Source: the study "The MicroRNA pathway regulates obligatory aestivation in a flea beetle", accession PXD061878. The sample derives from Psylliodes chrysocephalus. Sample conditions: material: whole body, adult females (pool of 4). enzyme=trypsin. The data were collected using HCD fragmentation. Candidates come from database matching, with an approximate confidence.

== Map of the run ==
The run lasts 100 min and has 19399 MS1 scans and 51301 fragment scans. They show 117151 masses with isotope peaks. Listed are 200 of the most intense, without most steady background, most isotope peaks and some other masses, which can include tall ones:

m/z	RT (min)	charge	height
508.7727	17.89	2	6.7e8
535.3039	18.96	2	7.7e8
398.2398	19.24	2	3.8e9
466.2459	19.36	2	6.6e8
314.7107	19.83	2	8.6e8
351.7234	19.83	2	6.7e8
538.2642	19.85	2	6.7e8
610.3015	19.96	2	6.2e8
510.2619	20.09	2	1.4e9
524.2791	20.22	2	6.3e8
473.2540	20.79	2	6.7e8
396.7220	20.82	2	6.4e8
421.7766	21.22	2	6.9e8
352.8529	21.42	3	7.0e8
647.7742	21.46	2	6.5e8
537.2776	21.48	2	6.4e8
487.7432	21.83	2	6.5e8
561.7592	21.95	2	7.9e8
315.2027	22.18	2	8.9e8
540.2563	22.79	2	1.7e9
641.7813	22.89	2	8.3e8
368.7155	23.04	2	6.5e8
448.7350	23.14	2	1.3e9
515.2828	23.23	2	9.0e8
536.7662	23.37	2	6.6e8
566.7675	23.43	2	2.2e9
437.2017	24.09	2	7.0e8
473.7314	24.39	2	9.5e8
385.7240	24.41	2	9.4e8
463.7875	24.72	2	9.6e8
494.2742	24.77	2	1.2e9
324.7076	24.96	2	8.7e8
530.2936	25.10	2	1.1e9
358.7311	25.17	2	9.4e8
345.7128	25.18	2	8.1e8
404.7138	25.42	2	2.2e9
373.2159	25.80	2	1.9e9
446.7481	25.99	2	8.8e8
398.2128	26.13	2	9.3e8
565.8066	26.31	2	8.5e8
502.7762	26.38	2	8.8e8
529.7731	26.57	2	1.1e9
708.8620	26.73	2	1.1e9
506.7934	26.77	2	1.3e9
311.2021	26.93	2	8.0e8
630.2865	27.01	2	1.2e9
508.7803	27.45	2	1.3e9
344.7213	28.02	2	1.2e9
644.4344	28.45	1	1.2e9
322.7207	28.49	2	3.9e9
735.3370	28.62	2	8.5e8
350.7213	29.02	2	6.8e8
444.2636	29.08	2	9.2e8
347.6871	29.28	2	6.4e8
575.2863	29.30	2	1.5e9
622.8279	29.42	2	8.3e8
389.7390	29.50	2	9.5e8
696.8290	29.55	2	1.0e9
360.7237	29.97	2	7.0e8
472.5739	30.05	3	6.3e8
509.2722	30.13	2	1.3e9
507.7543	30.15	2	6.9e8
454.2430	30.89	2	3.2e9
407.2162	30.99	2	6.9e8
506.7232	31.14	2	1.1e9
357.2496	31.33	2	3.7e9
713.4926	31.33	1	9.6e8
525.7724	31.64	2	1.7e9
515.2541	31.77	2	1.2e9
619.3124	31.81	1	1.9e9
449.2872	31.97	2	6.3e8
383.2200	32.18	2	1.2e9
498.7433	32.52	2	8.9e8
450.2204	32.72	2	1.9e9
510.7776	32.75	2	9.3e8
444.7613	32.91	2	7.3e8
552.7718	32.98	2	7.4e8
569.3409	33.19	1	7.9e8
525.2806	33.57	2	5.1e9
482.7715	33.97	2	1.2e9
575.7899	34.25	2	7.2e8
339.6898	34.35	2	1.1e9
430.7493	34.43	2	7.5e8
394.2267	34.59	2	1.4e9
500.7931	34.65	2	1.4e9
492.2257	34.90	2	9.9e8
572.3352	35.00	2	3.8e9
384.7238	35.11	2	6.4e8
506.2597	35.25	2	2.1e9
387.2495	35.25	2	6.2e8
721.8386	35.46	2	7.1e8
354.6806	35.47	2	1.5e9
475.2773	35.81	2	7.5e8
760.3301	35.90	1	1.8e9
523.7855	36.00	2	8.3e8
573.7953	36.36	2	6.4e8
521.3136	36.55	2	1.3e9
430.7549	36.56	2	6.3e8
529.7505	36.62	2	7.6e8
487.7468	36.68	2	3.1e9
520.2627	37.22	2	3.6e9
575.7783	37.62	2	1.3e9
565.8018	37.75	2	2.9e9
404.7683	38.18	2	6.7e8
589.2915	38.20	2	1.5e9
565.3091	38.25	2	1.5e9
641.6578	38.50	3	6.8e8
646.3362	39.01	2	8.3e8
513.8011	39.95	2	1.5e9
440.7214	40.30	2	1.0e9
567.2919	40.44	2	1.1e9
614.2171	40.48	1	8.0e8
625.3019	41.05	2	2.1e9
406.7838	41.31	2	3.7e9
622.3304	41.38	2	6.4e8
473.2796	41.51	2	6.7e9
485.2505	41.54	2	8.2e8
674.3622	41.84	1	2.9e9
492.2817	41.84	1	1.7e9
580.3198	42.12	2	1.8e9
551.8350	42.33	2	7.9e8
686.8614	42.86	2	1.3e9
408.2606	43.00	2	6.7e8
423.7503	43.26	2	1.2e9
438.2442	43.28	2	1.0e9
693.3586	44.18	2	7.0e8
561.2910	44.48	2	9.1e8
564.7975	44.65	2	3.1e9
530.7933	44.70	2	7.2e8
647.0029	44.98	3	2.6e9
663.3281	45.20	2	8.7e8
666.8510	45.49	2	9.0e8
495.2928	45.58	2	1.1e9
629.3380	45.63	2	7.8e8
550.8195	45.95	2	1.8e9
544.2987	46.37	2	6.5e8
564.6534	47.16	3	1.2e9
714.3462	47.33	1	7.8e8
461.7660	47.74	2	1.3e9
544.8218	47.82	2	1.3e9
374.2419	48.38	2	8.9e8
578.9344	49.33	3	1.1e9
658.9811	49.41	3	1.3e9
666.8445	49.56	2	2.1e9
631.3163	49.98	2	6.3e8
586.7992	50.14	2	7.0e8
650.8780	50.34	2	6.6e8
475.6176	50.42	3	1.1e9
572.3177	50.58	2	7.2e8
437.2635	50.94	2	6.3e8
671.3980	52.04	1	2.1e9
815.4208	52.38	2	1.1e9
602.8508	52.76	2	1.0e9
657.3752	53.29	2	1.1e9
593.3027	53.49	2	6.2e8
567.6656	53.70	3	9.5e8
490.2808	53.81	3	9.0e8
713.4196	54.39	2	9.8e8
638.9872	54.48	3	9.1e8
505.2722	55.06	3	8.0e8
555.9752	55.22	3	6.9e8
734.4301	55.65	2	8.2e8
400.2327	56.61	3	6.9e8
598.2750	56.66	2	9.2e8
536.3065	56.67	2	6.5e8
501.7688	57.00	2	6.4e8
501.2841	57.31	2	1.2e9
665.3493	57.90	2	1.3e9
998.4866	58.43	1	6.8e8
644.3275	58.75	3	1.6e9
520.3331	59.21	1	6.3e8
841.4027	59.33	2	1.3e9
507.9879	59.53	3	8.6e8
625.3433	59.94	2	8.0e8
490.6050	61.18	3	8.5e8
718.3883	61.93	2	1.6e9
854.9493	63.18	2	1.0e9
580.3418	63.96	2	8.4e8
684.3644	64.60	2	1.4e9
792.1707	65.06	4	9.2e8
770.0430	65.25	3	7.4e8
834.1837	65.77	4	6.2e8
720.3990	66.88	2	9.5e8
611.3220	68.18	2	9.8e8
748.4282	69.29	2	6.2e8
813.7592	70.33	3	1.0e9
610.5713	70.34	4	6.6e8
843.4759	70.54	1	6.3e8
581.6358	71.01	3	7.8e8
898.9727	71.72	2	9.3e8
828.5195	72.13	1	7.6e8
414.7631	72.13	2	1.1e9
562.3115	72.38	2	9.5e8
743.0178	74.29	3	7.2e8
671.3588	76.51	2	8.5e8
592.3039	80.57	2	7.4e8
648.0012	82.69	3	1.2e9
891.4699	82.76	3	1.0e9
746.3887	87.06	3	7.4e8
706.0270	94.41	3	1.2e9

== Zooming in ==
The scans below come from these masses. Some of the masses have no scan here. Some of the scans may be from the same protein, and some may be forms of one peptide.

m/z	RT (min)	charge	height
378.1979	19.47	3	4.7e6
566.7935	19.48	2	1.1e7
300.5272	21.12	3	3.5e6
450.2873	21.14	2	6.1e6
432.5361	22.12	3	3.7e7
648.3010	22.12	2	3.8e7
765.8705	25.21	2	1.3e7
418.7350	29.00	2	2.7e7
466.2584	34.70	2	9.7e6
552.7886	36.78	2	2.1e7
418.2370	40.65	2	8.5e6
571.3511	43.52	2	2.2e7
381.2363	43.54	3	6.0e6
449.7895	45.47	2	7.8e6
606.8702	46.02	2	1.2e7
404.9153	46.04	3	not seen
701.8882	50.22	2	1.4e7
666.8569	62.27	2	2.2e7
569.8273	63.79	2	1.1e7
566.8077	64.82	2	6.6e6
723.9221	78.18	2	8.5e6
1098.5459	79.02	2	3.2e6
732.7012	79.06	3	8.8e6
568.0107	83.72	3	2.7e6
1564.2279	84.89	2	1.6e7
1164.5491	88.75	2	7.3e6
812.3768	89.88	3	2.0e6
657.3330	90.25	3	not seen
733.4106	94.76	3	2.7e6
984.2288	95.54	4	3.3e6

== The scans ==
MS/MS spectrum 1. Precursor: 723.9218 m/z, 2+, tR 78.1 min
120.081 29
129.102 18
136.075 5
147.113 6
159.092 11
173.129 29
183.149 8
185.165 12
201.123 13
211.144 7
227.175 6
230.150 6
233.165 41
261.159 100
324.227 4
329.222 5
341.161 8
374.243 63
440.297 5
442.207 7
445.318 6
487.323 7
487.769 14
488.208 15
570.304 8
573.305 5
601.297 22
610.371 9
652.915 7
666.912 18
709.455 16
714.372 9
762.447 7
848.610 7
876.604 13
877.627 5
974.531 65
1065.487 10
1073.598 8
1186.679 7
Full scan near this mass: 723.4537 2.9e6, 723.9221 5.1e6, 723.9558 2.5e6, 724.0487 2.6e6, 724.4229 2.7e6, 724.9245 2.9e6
Peak assignments:
147.113: y1
487.323: y4
762.447: y6
974.531: y8
487.769: y8++
261.159: b2
374.243: b3
1073.598: b9
1186.679: b10
129.102: y1-H2O
233.165: a2
227.175: int. LL
601.297: int. PDFQI
120.081: F immonium
Rank 1: FLLVPDFQIINK
Match confidence: 0.99
From: Uncharacterized protein (PSYICH_LOCUS13671, A0A9P0D4P7)

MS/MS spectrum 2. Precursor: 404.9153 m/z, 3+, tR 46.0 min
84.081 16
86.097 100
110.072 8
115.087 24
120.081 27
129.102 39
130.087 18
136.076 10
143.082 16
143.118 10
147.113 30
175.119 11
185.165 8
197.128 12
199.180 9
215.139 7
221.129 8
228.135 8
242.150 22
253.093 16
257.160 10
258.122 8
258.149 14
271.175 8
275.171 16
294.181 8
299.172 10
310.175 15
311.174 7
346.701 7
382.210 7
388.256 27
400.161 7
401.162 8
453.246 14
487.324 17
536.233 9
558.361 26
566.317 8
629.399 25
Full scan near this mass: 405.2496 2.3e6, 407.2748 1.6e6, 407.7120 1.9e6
Peak assignments:
147.113: y1
275.171: y2
388.256: y3
487.324: y4
558.361: y5
629.399: y6
143.082: b2
299.172: b4
129.102: y1-H2O
130.087: y1-NH3
257.160: y2-H2O
258.149: y2-NH3
453.246: b6-H2O
115.087: a2
271.175: a4
197.128: int. TL-H2O
215.139: int. TL
228.135: int. AGV
242.150: int. IQ
84.081: K-NH3 immonium
86.097: L/I immonium
Rank 1: AAGVATLAAVIQK
Match confidence: 0.99
From: Mitochondrial cytochrome c oxidase subunit VIc/VIIs domain-containing protein (PSYICH_LOCUS12543, A0A9P0D9A0)

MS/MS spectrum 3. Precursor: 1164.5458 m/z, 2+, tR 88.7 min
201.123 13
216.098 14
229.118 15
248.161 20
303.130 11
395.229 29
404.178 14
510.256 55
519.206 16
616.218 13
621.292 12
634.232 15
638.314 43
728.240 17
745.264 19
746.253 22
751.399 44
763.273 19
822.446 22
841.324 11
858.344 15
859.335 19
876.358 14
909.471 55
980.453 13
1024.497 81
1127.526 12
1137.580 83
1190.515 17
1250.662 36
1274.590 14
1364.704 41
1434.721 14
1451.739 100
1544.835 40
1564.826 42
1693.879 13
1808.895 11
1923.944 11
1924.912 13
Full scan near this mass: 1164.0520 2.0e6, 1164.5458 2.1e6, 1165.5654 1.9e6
Peak assignments:
248.161: y2
395.229: y3
510.256: y4
638.314: y5
751.399: y6
909.471: y8
1024.497: y9
1137.580: y10
1250.662: y11
1364.704: y12
1451.739: y13
1564.826: y14
1693.879: y15
1808.895: y16
303.130: b3
404.178: b4
519.206: b5
634.232: b6
763.273: b7
876.358: b8
1190.515: b11
621.292: y5-NH3
1434.721: y13-NH3
616.218: b6-H2O
745.264: b7-H2O
746.253: b7-NH3
858.344: b8-H2O
859.335: b8-NH3
201.123: int. LS
216.098: int. NT
229.118: int. LD
Rank 1: TSNTDDELSNLLDSALQDFTK with an M+1 precursor
Match confidence: 0.99
From: Peroxin-19 (PSYICH_LOCUS5005, A0A9P0GBZ2)

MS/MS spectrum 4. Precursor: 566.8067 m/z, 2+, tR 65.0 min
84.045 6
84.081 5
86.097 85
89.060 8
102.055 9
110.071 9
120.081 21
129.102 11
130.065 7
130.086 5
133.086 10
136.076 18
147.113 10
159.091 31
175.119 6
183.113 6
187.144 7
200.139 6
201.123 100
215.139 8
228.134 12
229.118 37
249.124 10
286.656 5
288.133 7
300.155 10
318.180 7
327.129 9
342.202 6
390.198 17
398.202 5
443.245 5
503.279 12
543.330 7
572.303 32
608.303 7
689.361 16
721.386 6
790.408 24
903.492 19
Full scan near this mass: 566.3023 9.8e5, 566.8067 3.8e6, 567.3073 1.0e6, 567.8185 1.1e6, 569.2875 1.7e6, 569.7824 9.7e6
Peak assignments:
147.113: y1
390.198: y3
503.279: y4
689.361: y5
790.408: y6
903.492: y7
229.118: b2
342.202: b3
443.245: b4
129.102: y1-H2O
130.086: y1-NH3
201.123: a2
187.144: int. LT-CO
200.139: int. IN-CO
215.139: int. LT
228.134: int. IN
288.133: int. TW
84.045: E-H2O immonium
84.081: K-NH3 immonium
86.097: L/I immonium
102.055: E immonium
159.091: W immonium
Rank 1: DILTWINEK with an M+1 precursor
Match confidence: 0.99
From: Thioredoxin domain-containing protein (PSYICH_LOCUS12889, A0A9P0D210)

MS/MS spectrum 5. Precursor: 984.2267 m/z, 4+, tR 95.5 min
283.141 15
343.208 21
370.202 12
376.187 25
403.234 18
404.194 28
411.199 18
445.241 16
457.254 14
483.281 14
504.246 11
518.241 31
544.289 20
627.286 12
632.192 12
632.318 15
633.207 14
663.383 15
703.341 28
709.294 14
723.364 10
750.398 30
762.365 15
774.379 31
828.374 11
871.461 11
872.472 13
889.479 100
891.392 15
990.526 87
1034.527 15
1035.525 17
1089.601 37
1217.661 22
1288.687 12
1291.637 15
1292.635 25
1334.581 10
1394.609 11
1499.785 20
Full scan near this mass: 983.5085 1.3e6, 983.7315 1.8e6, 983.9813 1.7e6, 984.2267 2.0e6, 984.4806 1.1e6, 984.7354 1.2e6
Peak assignments:
403.234: y3
663.383: y5
889.479: y7
445.241: y7++
990.526: y8
1089.601: y9
1217.661: y10
1288.687: y11
1499.785: y13
750.398: y13++
376.187: b3
504.246: b4
703.341: b6
774.379: b7
871.461: y7-H2O
283.141: int. PNA
411.199: int. PNAQ
Rank 1: DFIQQAASQFEENFATFLASADPNAQVTPEFIQQK with an M+3 precursor
Match confidence: 0.85
Competing matches: another sequence or form, 0.15
From: Peroxin-19 (PSYICH_LOCUS5005, A0A9P0GBZ2)

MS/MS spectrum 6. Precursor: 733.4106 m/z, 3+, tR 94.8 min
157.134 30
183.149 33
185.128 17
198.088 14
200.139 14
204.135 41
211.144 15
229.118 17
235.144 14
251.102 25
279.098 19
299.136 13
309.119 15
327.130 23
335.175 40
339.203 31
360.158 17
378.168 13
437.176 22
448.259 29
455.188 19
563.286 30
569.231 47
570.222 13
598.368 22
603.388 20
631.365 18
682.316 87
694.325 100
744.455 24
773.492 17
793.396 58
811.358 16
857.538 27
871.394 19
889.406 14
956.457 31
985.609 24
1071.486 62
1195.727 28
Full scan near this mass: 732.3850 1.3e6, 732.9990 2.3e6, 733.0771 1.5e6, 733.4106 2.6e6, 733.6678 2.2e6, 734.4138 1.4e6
Peak assignments:
631.365: y5
744.455: y6
857.538: y7
1195.727: y10
598.368: y10++
185.128: b2
889.406: b9
871.394: b9-H2O
157.134: a2
339.203: int. PIQ
Rank 1: AISGC(cam)DIATLPIQLIEELIK with an M+1 precursor
Match confidence: 0.90
From: Transaldolase (PSYICH_LOCUS3816, A0A9P0G939)

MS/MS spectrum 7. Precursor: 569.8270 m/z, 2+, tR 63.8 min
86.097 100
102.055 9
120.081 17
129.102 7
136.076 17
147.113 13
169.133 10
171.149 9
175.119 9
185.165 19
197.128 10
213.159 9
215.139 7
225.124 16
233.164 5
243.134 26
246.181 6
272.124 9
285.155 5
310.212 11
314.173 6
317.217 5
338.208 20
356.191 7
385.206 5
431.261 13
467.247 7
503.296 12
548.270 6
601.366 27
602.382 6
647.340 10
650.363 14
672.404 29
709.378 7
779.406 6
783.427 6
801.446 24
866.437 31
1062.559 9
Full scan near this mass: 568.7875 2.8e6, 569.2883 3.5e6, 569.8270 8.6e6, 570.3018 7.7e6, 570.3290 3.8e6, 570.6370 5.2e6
Peak assignments:
147.113: y1
246.181: y2
317.217: y3
431.261: y4
601.366: y6
672.404: y7
801.446: y8
225.124: b2
338.208: b3
467.247: b4
129.102: y1-H2O
197.128: a2
310.212: a3
215.139: int. IE-CO
243.134: int. IE
285.155: int. GIN
314.173: int. IEA
356.191: int. AGIN
86.097: L/I immonium
102.055: E immonium
Rank 1: (pyro)-QLIEAGINAVK
Match confidence: 0.99
From: Thioredoxin domain-containing protein (PSYICH_LOCUS12889, A0A9P0D210)

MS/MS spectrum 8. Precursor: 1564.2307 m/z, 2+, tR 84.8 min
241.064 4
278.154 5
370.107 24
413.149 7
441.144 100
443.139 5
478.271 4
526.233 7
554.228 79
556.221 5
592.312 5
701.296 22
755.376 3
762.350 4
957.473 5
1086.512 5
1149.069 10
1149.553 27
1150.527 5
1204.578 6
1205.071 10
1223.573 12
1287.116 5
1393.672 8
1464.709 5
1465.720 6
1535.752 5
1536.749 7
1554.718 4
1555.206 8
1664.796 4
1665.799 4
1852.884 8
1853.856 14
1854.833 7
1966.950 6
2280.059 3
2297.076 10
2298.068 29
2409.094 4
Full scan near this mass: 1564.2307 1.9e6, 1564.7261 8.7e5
Peak assignments: nothing assigned
Rank 1: no peptide assigned

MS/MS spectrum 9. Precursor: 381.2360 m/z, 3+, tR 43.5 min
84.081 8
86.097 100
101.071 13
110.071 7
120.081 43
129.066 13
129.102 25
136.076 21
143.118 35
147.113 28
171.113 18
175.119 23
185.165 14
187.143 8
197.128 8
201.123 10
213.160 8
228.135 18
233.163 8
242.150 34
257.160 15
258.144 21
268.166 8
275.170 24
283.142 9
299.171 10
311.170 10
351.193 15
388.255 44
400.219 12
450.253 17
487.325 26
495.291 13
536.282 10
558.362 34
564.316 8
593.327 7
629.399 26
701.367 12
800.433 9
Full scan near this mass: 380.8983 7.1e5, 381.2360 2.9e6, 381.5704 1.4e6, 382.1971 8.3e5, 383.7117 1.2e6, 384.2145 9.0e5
Against scan 2, the neutral mass is about 71.04 Da lighter. Recurring here: that scan's y1, y2, y3, y4, y5 and y6. Shifted by that mass: that scan's b4 to 228.135 (b3 here).
Peak assignments:
147.113: y1
275.170: y2
388.255: y3
487.325: y4
558.362: y5
629.399: y6
129.066: b2
228.135: b3
299.171: b4
400.219: b5
129.102: y1-H2O
257.160: y2-H2O
258.144: y2-NH3
495.291: b6-H2O
101.071: a2
143.118: int. VA-CO
171.113: int. VA
185.165: int. VI-CO
213.160: int. VI
242.150: int. IQ
84.081: K-NH3 immonium
86.097: L/I immonium
Rank 1: AGVATLAAVIQK
Match confidence: 0.99
From: Mitochondrial cytochrome c oxidase subunit VIc/VIIs domain-containing protein (PSYICH_LOCUS12543, A0A9P0D9A0)

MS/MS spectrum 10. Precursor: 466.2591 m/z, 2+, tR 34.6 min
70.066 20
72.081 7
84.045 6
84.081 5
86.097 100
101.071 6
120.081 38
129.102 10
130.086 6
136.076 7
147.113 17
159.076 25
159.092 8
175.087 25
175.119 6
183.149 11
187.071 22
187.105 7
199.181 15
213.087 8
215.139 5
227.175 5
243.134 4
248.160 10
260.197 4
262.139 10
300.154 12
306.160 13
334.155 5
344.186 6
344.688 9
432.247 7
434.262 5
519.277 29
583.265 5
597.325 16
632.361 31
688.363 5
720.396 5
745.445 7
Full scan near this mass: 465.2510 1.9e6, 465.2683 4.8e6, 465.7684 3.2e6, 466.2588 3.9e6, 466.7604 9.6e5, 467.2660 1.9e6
Peak assignments:
147.113: y1
262.139: y2
432.247: y4
519.277: y5
632.361: y6
745.445: y7
187.071: b2
300.154: b3
129.102: y1-H2O
130.086: y1-NH3
159.076: a2
199.181: int. II-CO
227.175: int. II
84.081: K-NH3 immonium
86.097: L/I immonium
Rank 1: DAIISGLDK
Match confidence: 0.99
From: W2 domain-containing protein (PSYICH_LOCUS12774, A0A9P0DA29)

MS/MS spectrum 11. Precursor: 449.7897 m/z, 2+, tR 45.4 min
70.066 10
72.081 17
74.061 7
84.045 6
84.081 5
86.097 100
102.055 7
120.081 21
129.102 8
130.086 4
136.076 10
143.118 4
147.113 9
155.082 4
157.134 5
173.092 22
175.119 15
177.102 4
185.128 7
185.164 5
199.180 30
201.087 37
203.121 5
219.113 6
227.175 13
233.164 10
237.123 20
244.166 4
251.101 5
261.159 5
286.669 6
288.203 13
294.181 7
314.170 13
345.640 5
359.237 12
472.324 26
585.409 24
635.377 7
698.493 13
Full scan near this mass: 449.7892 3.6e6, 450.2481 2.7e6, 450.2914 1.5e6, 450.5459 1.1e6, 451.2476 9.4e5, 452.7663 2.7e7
Peak assignments:
175.119: y1
288.203: y2
359.237: y3
472.324: y4
585.409: y5
698.493: y6
201.087: b2
314.170: b3
173.092: a2
157.134: int. IA-CO
185.128: int. IA
199.180: int. IL-CO
227.175: int. IL
84.045: E-H2O immonium
86.097: L/I immonium
102.055: E immonium
Rank 1: AEILIALR
Match confidence: 0.99
From: Beta-catenin-interacting ICAT domain-containing protein (PSYICH_LOCUS8510, A0A9P0GGE0)

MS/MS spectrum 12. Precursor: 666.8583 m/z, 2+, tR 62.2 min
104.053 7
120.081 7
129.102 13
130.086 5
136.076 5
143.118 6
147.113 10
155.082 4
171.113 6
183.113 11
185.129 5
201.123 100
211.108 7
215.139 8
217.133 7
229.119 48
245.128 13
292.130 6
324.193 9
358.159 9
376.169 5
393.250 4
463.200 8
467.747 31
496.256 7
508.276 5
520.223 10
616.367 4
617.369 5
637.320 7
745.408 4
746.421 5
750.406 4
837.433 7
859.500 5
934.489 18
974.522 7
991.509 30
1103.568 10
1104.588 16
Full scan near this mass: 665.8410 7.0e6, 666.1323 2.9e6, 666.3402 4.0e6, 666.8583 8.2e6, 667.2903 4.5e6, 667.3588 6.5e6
Peak assignments:
147.113: y1
393.250: y3
508.276: y4
637.320: y5
750.406: y6
837.433: y7
934.489: y8
467.747: y8++
991.509: y9
496.256: y9++
1104.588: y10
229.119: b2
129.102: y1-H2O
130.086: y1-NH3
211.108: b2-H2O
324.193: b3-H2O
201.123: a2
143.118: int. LG-CO
155.082: int. GP
171.113: int. LG
358.159: int. LED
120.081: F immonium
Rank 1: EVLGPSLEDFVK
Match confidence: 0.99
From: Peroxin-19 (PSYICH_LOCUS5005, A0A9P0GBZ2)

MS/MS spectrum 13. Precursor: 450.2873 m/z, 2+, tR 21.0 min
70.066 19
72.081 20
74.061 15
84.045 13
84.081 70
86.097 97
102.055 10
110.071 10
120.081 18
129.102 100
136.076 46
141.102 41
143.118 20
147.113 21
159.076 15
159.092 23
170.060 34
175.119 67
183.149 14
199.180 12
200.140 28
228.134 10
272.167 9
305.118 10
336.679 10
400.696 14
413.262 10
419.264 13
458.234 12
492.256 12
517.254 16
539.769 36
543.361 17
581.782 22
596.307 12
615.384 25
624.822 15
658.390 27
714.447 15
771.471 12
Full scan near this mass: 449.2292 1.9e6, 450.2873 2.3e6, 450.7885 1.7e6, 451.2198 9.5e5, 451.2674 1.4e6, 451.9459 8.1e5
Peak assignments:
175.119: y1
543.361: y5
658.390: y6
771.471: y7
72.081: V immonium
84.081: K-NH3 immonium
86.097: L/I immonium
Rank 1: KLN(deam)GVVLR
Match confidence: 0.99
From: PCI domain-containing protein (PSYICH_LOCUS8796, A0A9P0CZE2)

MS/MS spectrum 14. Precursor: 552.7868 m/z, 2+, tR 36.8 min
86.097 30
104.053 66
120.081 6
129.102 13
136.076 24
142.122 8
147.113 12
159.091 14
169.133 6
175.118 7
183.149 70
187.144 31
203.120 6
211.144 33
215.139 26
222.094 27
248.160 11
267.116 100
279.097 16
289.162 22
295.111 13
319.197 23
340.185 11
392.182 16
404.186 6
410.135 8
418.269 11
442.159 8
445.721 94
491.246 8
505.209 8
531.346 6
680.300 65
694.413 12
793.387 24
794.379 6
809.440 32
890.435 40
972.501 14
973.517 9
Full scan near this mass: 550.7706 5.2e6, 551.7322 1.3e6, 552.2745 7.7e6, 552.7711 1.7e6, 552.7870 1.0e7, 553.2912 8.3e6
Peak assignments:
175.118: y1
289.162: y3
404.186: y4
680.300: y6
793.387: y7
890.435: y8
445.721: y8++
215.139: b2
187.144: a2
340.185: int. PIE
86.097: L/I immonium
120.081: F immonium
Rank 1: LTPIEFDGGR
Match confidence: 0.95
From: Thioredoxin domain-containing protein (PSYICH_LOCUS12889, A0A9P0D210)

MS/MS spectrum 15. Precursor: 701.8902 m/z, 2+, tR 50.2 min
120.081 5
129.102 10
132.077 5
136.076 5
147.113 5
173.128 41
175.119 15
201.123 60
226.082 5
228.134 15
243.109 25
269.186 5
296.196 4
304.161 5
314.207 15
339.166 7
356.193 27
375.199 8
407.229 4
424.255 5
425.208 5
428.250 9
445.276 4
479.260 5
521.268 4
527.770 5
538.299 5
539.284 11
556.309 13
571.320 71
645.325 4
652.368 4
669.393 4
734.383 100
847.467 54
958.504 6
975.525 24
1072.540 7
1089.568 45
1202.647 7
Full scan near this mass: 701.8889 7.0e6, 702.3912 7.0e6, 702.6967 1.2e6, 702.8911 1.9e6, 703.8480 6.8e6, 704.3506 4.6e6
Peak assignments:
175.119: y1
304.161: y2
375.199: y3
571.320: y5
734.383: y6
847.467: y7
975.525: y8
1089.568: y9
1202.647: y10
201.123: b2
314.207: b3
428.250: b4
556.309: b5
669.393: b6
958.504: y8-NH3
479.260: y8-H2O++
1072.540: y9-NH3
296.196: b3-H2O
538.299: b5-H2O
539.284: b5-NH3
652.368: b6-NH3
173.128: a2
228.134: int. IN
243.109: int. NQ
356.193: int. INQ
136.076: Y immonium
Rank 1: SLINQIYPVAER
Match confidence: 0.99
From: PCI domain-containing protein (PSYICH_LOCUS8796, A0A9P0CZE2)

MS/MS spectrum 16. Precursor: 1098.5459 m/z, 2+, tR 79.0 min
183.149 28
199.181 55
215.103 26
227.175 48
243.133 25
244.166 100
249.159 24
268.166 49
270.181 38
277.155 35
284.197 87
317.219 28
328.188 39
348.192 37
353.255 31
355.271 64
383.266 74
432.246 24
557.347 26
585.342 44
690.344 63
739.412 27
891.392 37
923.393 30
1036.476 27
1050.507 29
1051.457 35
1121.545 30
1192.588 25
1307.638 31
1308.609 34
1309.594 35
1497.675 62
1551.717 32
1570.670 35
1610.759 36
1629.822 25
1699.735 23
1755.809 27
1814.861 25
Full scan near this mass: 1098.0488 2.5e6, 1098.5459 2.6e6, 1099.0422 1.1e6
Peak assignments:
1050.507: y9
1121.545: y10
1192.588: y11
1551.717: y14
1755.809: y16
215.103: b2
328.188: b3
Rank 1: DVLLGFTEEAATELDTTQSR
Match confidence: 0.90
From: PCI domain-containing protein (PSYICH_LOCUS8796, A0A9P0CZE2)
Probable second peptide in the scan: IIGVIEFDGSIFNENGMDPK (2+), giving b2 227.175, y2 244.166, b3 284.197, b4 383.266, y9 1051.457, y15 1699.735

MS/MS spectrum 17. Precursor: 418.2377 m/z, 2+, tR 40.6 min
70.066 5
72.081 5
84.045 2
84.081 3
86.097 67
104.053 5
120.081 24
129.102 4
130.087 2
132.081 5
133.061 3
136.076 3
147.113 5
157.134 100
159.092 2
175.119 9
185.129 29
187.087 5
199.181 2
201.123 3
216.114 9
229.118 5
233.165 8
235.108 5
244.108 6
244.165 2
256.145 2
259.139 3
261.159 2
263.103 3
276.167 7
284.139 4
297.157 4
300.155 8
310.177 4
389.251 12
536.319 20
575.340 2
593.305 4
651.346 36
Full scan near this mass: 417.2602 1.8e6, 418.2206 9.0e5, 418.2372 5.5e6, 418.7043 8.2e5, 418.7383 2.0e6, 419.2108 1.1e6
Peak assignments:
175.119: y1
276.167: y2
389.251: y3
536.319: y4
651.346: y5
185.129: b2
300.155: b3
259.139: y2-NH3
157.134: a2
201.123: int. LD-CO
229.118: int. LD
233.165: int. FL-CO
235.108: int. DF-CO
261.159: int. FL
263.103: int. DF
86.097: L/I immonium
120.081: F immonium
Rank 1: ALDFLTR
Match confidence: 0.99
From: Uncharacterized protein (PSYICH_LOCUS13671, A0A9P0D4P7)

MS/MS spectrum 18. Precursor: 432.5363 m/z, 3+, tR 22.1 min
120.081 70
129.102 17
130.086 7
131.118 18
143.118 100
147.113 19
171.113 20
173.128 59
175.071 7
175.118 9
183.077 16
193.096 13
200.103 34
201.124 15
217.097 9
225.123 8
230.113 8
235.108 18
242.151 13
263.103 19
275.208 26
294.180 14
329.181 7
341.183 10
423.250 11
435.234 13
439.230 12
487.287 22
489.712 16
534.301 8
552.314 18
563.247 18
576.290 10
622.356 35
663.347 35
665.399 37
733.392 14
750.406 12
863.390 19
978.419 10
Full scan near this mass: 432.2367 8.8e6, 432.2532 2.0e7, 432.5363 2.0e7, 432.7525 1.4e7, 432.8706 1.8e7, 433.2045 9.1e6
Peak assignments:
147.113: y1
275.208: y2
487.287: y4
863.390: y7
978.419: y8
489.712: y8++
563.247: y9++
171.113: b2
129.102: y1-H2O
130.086: y1-NH3
143.118: a2
341.183: int. PDK
120.081: F immonium
Rank 1: GLFDSC(cam)EPDKK
Match confidence: 0.99
From: Mitochondrial cytochrome c oxidase subunit VIc/VIIs domain-containing protein (PSYICH_LOCUS12543, A0A9P0D9A0)

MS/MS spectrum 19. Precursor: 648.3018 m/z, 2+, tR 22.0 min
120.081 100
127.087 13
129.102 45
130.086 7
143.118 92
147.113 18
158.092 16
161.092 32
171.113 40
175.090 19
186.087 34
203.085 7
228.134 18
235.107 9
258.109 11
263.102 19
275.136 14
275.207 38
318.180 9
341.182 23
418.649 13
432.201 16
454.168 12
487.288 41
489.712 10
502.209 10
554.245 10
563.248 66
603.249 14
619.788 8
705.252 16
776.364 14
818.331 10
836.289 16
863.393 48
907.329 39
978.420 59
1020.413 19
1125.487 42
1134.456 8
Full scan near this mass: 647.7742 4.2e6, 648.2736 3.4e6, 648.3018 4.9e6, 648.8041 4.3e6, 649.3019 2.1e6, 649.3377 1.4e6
Same neutral mass as scan 18, at another charge and at about the same time. Shared peaks include that scan's b2, y1, y2, y4, y7, y8, y8++ and y9++.
Peak assignments:
147.113: y1
275.207: y2
487.288: y4
776.364: y6
863.393: y7
432.201: y7++
978.420: y8
489.712: y8++
1125.487: y9
563.248: y9++
619.788: y10++
171.113: b2
318.180: b3
129.102: y1-H2O
130.086: y1-NH3
554.245: y9-H2O++
143.118: a2
235.107: int. FD-CO
263.102: int. FD
341.182: int. PDK
120.081: F immonium
Rank 1: GLFDSC(cam)EPDKK
Match confidence: 0.99
From: Mitochondrial cytochrome c oxidase subunit VIc/VIIs domain-containing protein (PSYICH_LOCUS12543, A0A9P0D9A0)
Probable second peptide in the scan: AMKDDC(cam)DALNAA (2+), giving y2 161.092, b2 203.085, y3 275.136, b7 836.289, b8 907.329, b9 1020.413, b10 1134.456

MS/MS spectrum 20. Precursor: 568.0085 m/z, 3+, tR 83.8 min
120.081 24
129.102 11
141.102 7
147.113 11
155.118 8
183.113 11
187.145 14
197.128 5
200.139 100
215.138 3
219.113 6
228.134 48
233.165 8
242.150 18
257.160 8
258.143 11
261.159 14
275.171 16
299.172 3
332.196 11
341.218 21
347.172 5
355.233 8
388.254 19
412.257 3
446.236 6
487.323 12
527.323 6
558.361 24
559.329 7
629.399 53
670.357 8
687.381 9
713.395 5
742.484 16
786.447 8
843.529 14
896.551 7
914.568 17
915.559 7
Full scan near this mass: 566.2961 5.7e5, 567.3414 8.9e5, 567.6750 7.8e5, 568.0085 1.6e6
Peak assignments:
147.113: y1
275.171: y2
388.254: y3
487.323: y4
558.361: y5
629.399: y6
742.484: y7
843.529: y8
914.568: y9
228.134: b2
341.218: b3
559.329: b5
687.381: b7
786.447: b8
129.102: y1-H2O
257.160: y2-H2O
258.143: y2-NH3
896.551: y9-H2O
527.323: y11-NH3++
670.357: b7-NH3
200.139: a2
187.145: int. TL-CO
197.128: int. TL-H2O
215.138: int. TL
219.113: int. FA
233.165: int. LF-CO
242.150: int. IQ
261.159: int. LF
299.172: int. AAGV
332.196: int. LFA
347.172: int. FAAG
355.233: int. LAAV
412.257: int. AVIQ
120.081: F immonium
Rank 1: NILFAAGVATLAAVIQK with an M+2 precursor
Match confidence: 0.99
From: Mitochondrial cytochrome c oxidase subunit VIc/VIIs domain-containing protein (PSYICH_LOCUS12543, A0A9P0D9A0)

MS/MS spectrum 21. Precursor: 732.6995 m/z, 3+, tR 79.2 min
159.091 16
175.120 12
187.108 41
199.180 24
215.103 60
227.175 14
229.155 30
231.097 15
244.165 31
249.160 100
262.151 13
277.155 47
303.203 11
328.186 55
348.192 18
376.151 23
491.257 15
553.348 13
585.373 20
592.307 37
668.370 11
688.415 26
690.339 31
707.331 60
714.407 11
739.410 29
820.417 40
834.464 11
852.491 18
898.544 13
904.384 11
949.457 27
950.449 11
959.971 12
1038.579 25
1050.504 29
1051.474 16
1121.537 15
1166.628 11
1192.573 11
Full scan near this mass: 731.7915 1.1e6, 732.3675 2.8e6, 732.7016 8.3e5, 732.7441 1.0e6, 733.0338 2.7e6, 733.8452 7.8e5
The same neutral mass as scan 16, at another charge and at about the same time. Recurring here: scan 16's b2, b3, y9, y10 and y11.
Peak assignments:
175.120: y1
262.151: y2
491.257: y4
592.307: y5
707.331: y6
820.417: y7
949.457: y8
1050.504: y9
1121.537: y10
1192.573: y11
215.103: b2
328.186: b3
187.108: a2
199.180: int. LL-CO
227.175: int. LL
231.097: int. TE
Rank 1: DVLLGFTEEAATELDTTQSR
Match confidence: 0.90
From: PCI domain-containing protein (PSYICH_LOCUS8796, A0A9P0CZE2)

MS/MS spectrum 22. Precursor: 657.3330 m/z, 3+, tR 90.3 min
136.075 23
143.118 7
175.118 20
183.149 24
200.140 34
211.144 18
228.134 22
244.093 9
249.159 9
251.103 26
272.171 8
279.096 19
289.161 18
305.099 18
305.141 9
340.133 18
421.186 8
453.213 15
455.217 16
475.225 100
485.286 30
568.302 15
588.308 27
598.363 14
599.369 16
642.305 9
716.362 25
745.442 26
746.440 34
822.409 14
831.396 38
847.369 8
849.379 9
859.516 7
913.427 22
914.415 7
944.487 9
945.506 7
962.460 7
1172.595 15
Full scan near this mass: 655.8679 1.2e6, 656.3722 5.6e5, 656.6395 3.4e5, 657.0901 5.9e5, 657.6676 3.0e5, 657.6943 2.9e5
Peak assignments:
175.118: y1
421.186: y3
849.379: y7
962.460: y8
1172.595: y10
279.096: b2
251.103: a2
136.075: Y immonium
Rank 1: DYIYAVAPLLEDALMDR with an M+2 precursor
Match confidence: 0.90
From: TOG domain-containing protein (PSYICH_LOCUS2305, A0A9P0CGC7)

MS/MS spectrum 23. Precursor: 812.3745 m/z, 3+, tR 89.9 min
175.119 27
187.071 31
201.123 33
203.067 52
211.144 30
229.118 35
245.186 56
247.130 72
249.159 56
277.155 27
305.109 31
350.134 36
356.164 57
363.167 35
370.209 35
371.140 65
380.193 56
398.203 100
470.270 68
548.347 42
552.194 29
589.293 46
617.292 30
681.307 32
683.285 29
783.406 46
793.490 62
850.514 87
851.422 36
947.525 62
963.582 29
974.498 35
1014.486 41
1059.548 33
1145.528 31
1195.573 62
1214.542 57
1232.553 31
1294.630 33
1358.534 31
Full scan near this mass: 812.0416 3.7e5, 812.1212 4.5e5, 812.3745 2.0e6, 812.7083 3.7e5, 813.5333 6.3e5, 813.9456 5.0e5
Peak assignments: nothing assigned
Rank 1: no reliable match

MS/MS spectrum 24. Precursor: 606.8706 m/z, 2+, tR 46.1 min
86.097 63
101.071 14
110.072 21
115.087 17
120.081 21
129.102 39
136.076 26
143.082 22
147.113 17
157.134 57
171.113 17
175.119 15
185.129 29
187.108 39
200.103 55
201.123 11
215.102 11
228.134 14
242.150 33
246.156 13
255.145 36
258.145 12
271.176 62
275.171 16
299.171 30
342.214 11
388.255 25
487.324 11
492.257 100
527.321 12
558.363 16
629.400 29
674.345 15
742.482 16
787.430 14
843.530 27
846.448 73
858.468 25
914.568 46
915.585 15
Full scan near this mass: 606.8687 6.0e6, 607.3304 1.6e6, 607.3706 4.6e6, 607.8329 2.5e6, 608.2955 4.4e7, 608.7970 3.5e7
The same neutral mass as scan 2, in a different charge state and at about the same time. Shared peaks include scan 2's b2, b4, y1, y2, y3, y4, y5 and y6.
Peak assignments:
147.113: y1
275.171: y2
388.255: y3
487.324: y4
558.363: y5
629.400: y6
742.482: y7
843.530: y8
914.568: y9
143.082: b2
200.103: b3
299.171: b4
129.102: y1-H2O
258.145: y2-NH3
527.321: y11-NH3++
115.087: a2
271.176: a4
228.134: int. AGV
242.150: int. AAV
86.097: L/I immonium
101.071: Q immonium
Rank 1: AAGVATLAAVIQK
Match confidence: 0.99
From: Mitochondrial cytochrome c oxidase subunit VIc/VIIs domain-containing protein (PSYICH_LOCUS12543, A0A9P0D9A0)

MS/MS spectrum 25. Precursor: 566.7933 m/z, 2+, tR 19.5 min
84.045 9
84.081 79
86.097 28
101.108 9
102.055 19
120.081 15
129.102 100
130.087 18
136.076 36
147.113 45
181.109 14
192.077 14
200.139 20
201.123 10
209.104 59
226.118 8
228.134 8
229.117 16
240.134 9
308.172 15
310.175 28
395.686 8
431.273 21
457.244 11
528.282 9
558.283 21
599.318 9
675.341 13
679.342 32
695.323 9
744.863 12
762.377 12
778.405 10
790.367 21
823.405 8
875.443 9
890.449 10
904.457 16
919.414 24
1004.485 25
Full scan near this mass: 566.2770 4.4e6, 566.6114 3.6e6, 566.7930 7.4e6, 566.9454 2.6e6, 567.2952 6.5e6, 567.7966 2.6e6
Peak assignments:
147.113: y1
310.175: y2
457.244: y3
528.282: y4
599.318: y5
762.377: y6
890.449: y7
1004.485: y8
823.405: b7
129.102: y1-H2O
130.087: y1-NH3
226.118: b2-NH3
101.108: a1
558.283: prec-NH3++
84.045: Q-NH3 immonium
84.081: K-NH3 immonium
120.081: F immonium
136.076: Y immonium
Rank 1: KNQYAAFYK
Match confidence: 0.99
From: Mitochondrial cytochrome c oxidase subunit VIc/VIIs domain-containing protein (PSYICH_LOCUS12543, A0A9P0D9A0)
Probable second peptide in the scan: AHVEELVEDEDQRK (3+), giving b2 209.104, b3 308.172, y3 431.273, y5 675.341, b6 679.342, b7 778.405, y6 790.367, y7 919.414

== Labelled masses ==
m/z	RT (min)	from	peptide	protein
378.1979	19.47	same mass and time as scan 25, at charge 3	KNQYAAFYK	Mitochondrial cytochrome c oxidase subunit VIc/VIIs domain-containing protein (A0A9P0D9A0)
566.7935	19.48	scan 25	KNQYAAFYK	Mitochondrial cytochrome c oxidase subunit VIc/VIIs domain-containing protein (A0A9P0D9A0)
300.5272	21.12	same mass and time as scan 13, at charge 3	KLN(deam)GVVLR	PCI domain-containing protein (A0A9P0CZE2)
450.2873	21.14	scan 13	KLN(deam)GVVLR	PCI domain-containing protein (A0A9P0CZE2)
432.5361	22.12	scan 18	GLFDSC(cam)EPDKK	Mitochondrial cytochrome c oxidase subunit VIc/VIIs domain-containing protein (A0A9P0D9A0)
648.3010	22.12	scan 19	GLFDSC(cam)EPDKK	Mitochondrial cytochrome c oxidase subunit VIc/VIIs domain-containing protein (A0A9P0D9A0)
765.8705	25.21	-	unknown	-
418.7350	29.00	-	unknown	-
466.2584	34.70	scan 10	DAIISGLDK	W2 domain-containing protein (A0A9P0DA29)
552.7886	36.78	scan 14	LTPIEFDGGR	Thioredoxin domain-containing protein (A0A9P0D210)
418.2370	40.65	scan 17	ALDFLTR	Uncharacterized protein (A0A9P0D4P7)
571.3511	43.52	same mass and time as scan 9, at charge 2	AGVATLAAVIQK	Mitochondrial cytochrome c oxidase subunit VIc/VIIs domain-containing protein (A0A9P0D9A0)
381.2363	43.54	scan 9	AGVATLAAVIQK	Mitochondrial cytochrome c oxidase subunit VIc/VIIs domain-containing protein (A0A9P0D9A0)
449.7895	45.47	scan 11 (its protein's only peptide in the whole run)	AEILIALR	Beta-catenin-interacting ICAT domain-containing protein (A0A9P0GGE0) (rests on one peptide)
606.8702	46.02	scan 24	AAGVATLAAVIQK	Mitochondrial cytochrome c oxidase subunit VIc/VIIs domain-containing protein (A0A9P0D9A0)
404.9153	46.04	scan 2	AAGVATLAAVIQK	Mitochondrial cytochrome c oxidase subunit VIc/VIIs domain-containing protein (A0A9P0D9A0)
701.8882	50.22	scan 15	SLINQIYPVAER	PCI domain-containing protein (A0A9P0CZE2)
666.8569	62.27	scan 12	EVLGPSLEDFVK	Peroxin-19 (A0A9P0GBZ2)
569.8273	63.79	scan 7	(pyro)-QLIEAGINAVK	Thioredoxin domain-containing protein (A0A9P0D210)
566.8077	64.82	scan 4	DILTWINEK with an M+1 precursor	Thioredoxin domain-containing protein (A0A9P0D210)
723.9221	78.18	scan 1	FLLVPDFQIINK	Uncharacterized protein (A0A9P0D4P7)
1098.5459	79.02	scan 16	DVLLGFTEEAATELDTTQSR	PCI domain-containing protein (A0A9P0CZE2)
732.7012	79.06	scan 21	DVLLGFTEEAATELDTTQSR	PCI domain-containing protein (A0A9P0CZE2)
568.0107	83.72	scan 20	NILFAAGVATLAAVIQK with an M+2 precursor	Mitochondrial cytochrome c oxidase subunit VIc/VIIs domain-containing protein (A0A9P0D9A0)
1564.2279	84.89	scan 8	unknown	-
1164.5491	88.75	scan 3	TSNTDDELSNLLDSALQDFTK with an M+1 precursor	Peroxin-19 (A0A9P0GBZ2)
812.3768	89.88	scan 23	unknown	-
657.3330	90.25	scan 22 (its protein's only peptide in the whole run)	DYIYAVAPLLEDALMDR with an M+2 precursor	TOG domain-containing protein (A0A9P0CGC7) (rests on one peptide)
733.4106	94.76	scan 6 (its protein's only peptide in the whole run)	AISGC(cam)DIATLPIQLIEELIK with an M+1 precursor	Transaldolase (A0A9P0G939) (rests on one peptide)
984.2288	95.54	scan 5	DFIQQAASQFEENFATFLASADPNAQVTPEFIQQK with an M+3 precursor	Peroxin-19 (A0A9P0GBZ2)

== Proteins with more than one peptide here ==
- Scans 1 and 17: 2 peptides of Uncharacterized protein (PSYICH_LOCUS13671, A0A9P0D4P7). These scans cover residues 200-211 and 523-529 of its 1753 residues.
- Scans 2, 9, 18, 19, 20, 24 and 25: 5 peptides of Mitochondrial cytochrome c oxidase subunit VIc/VIIs domain-containing protein (PSYICH_LOCUS12543, A0A9P0D9A0). These scans cover residues 25-41, 49-57 and 72-82 of its 82 residues.
- Scans 3, 5 and 12: 3 peptides of Peroxin-19 (PSYICH_LOCUS5005, A0A9P0GBZ2). These scans cover residues 11-31, 65-99 and 185-196 of its 299 residues.
- Scans 4, 7 and 14: 3 peptides of Thioredoxin domain-containing protein (PSYICH_LOCUS12889, A0A9P0D210). These scans cover residues 135-145, 250-259 and 263-271 of its 432 residues.
- Scans 13, 15, 16 and 21: 3 peptides of PCI domain-containing protein (PSYICH_LOCUS8796, A0A9P0CZE2). These scans cover residues 68-107 of its 490 residues.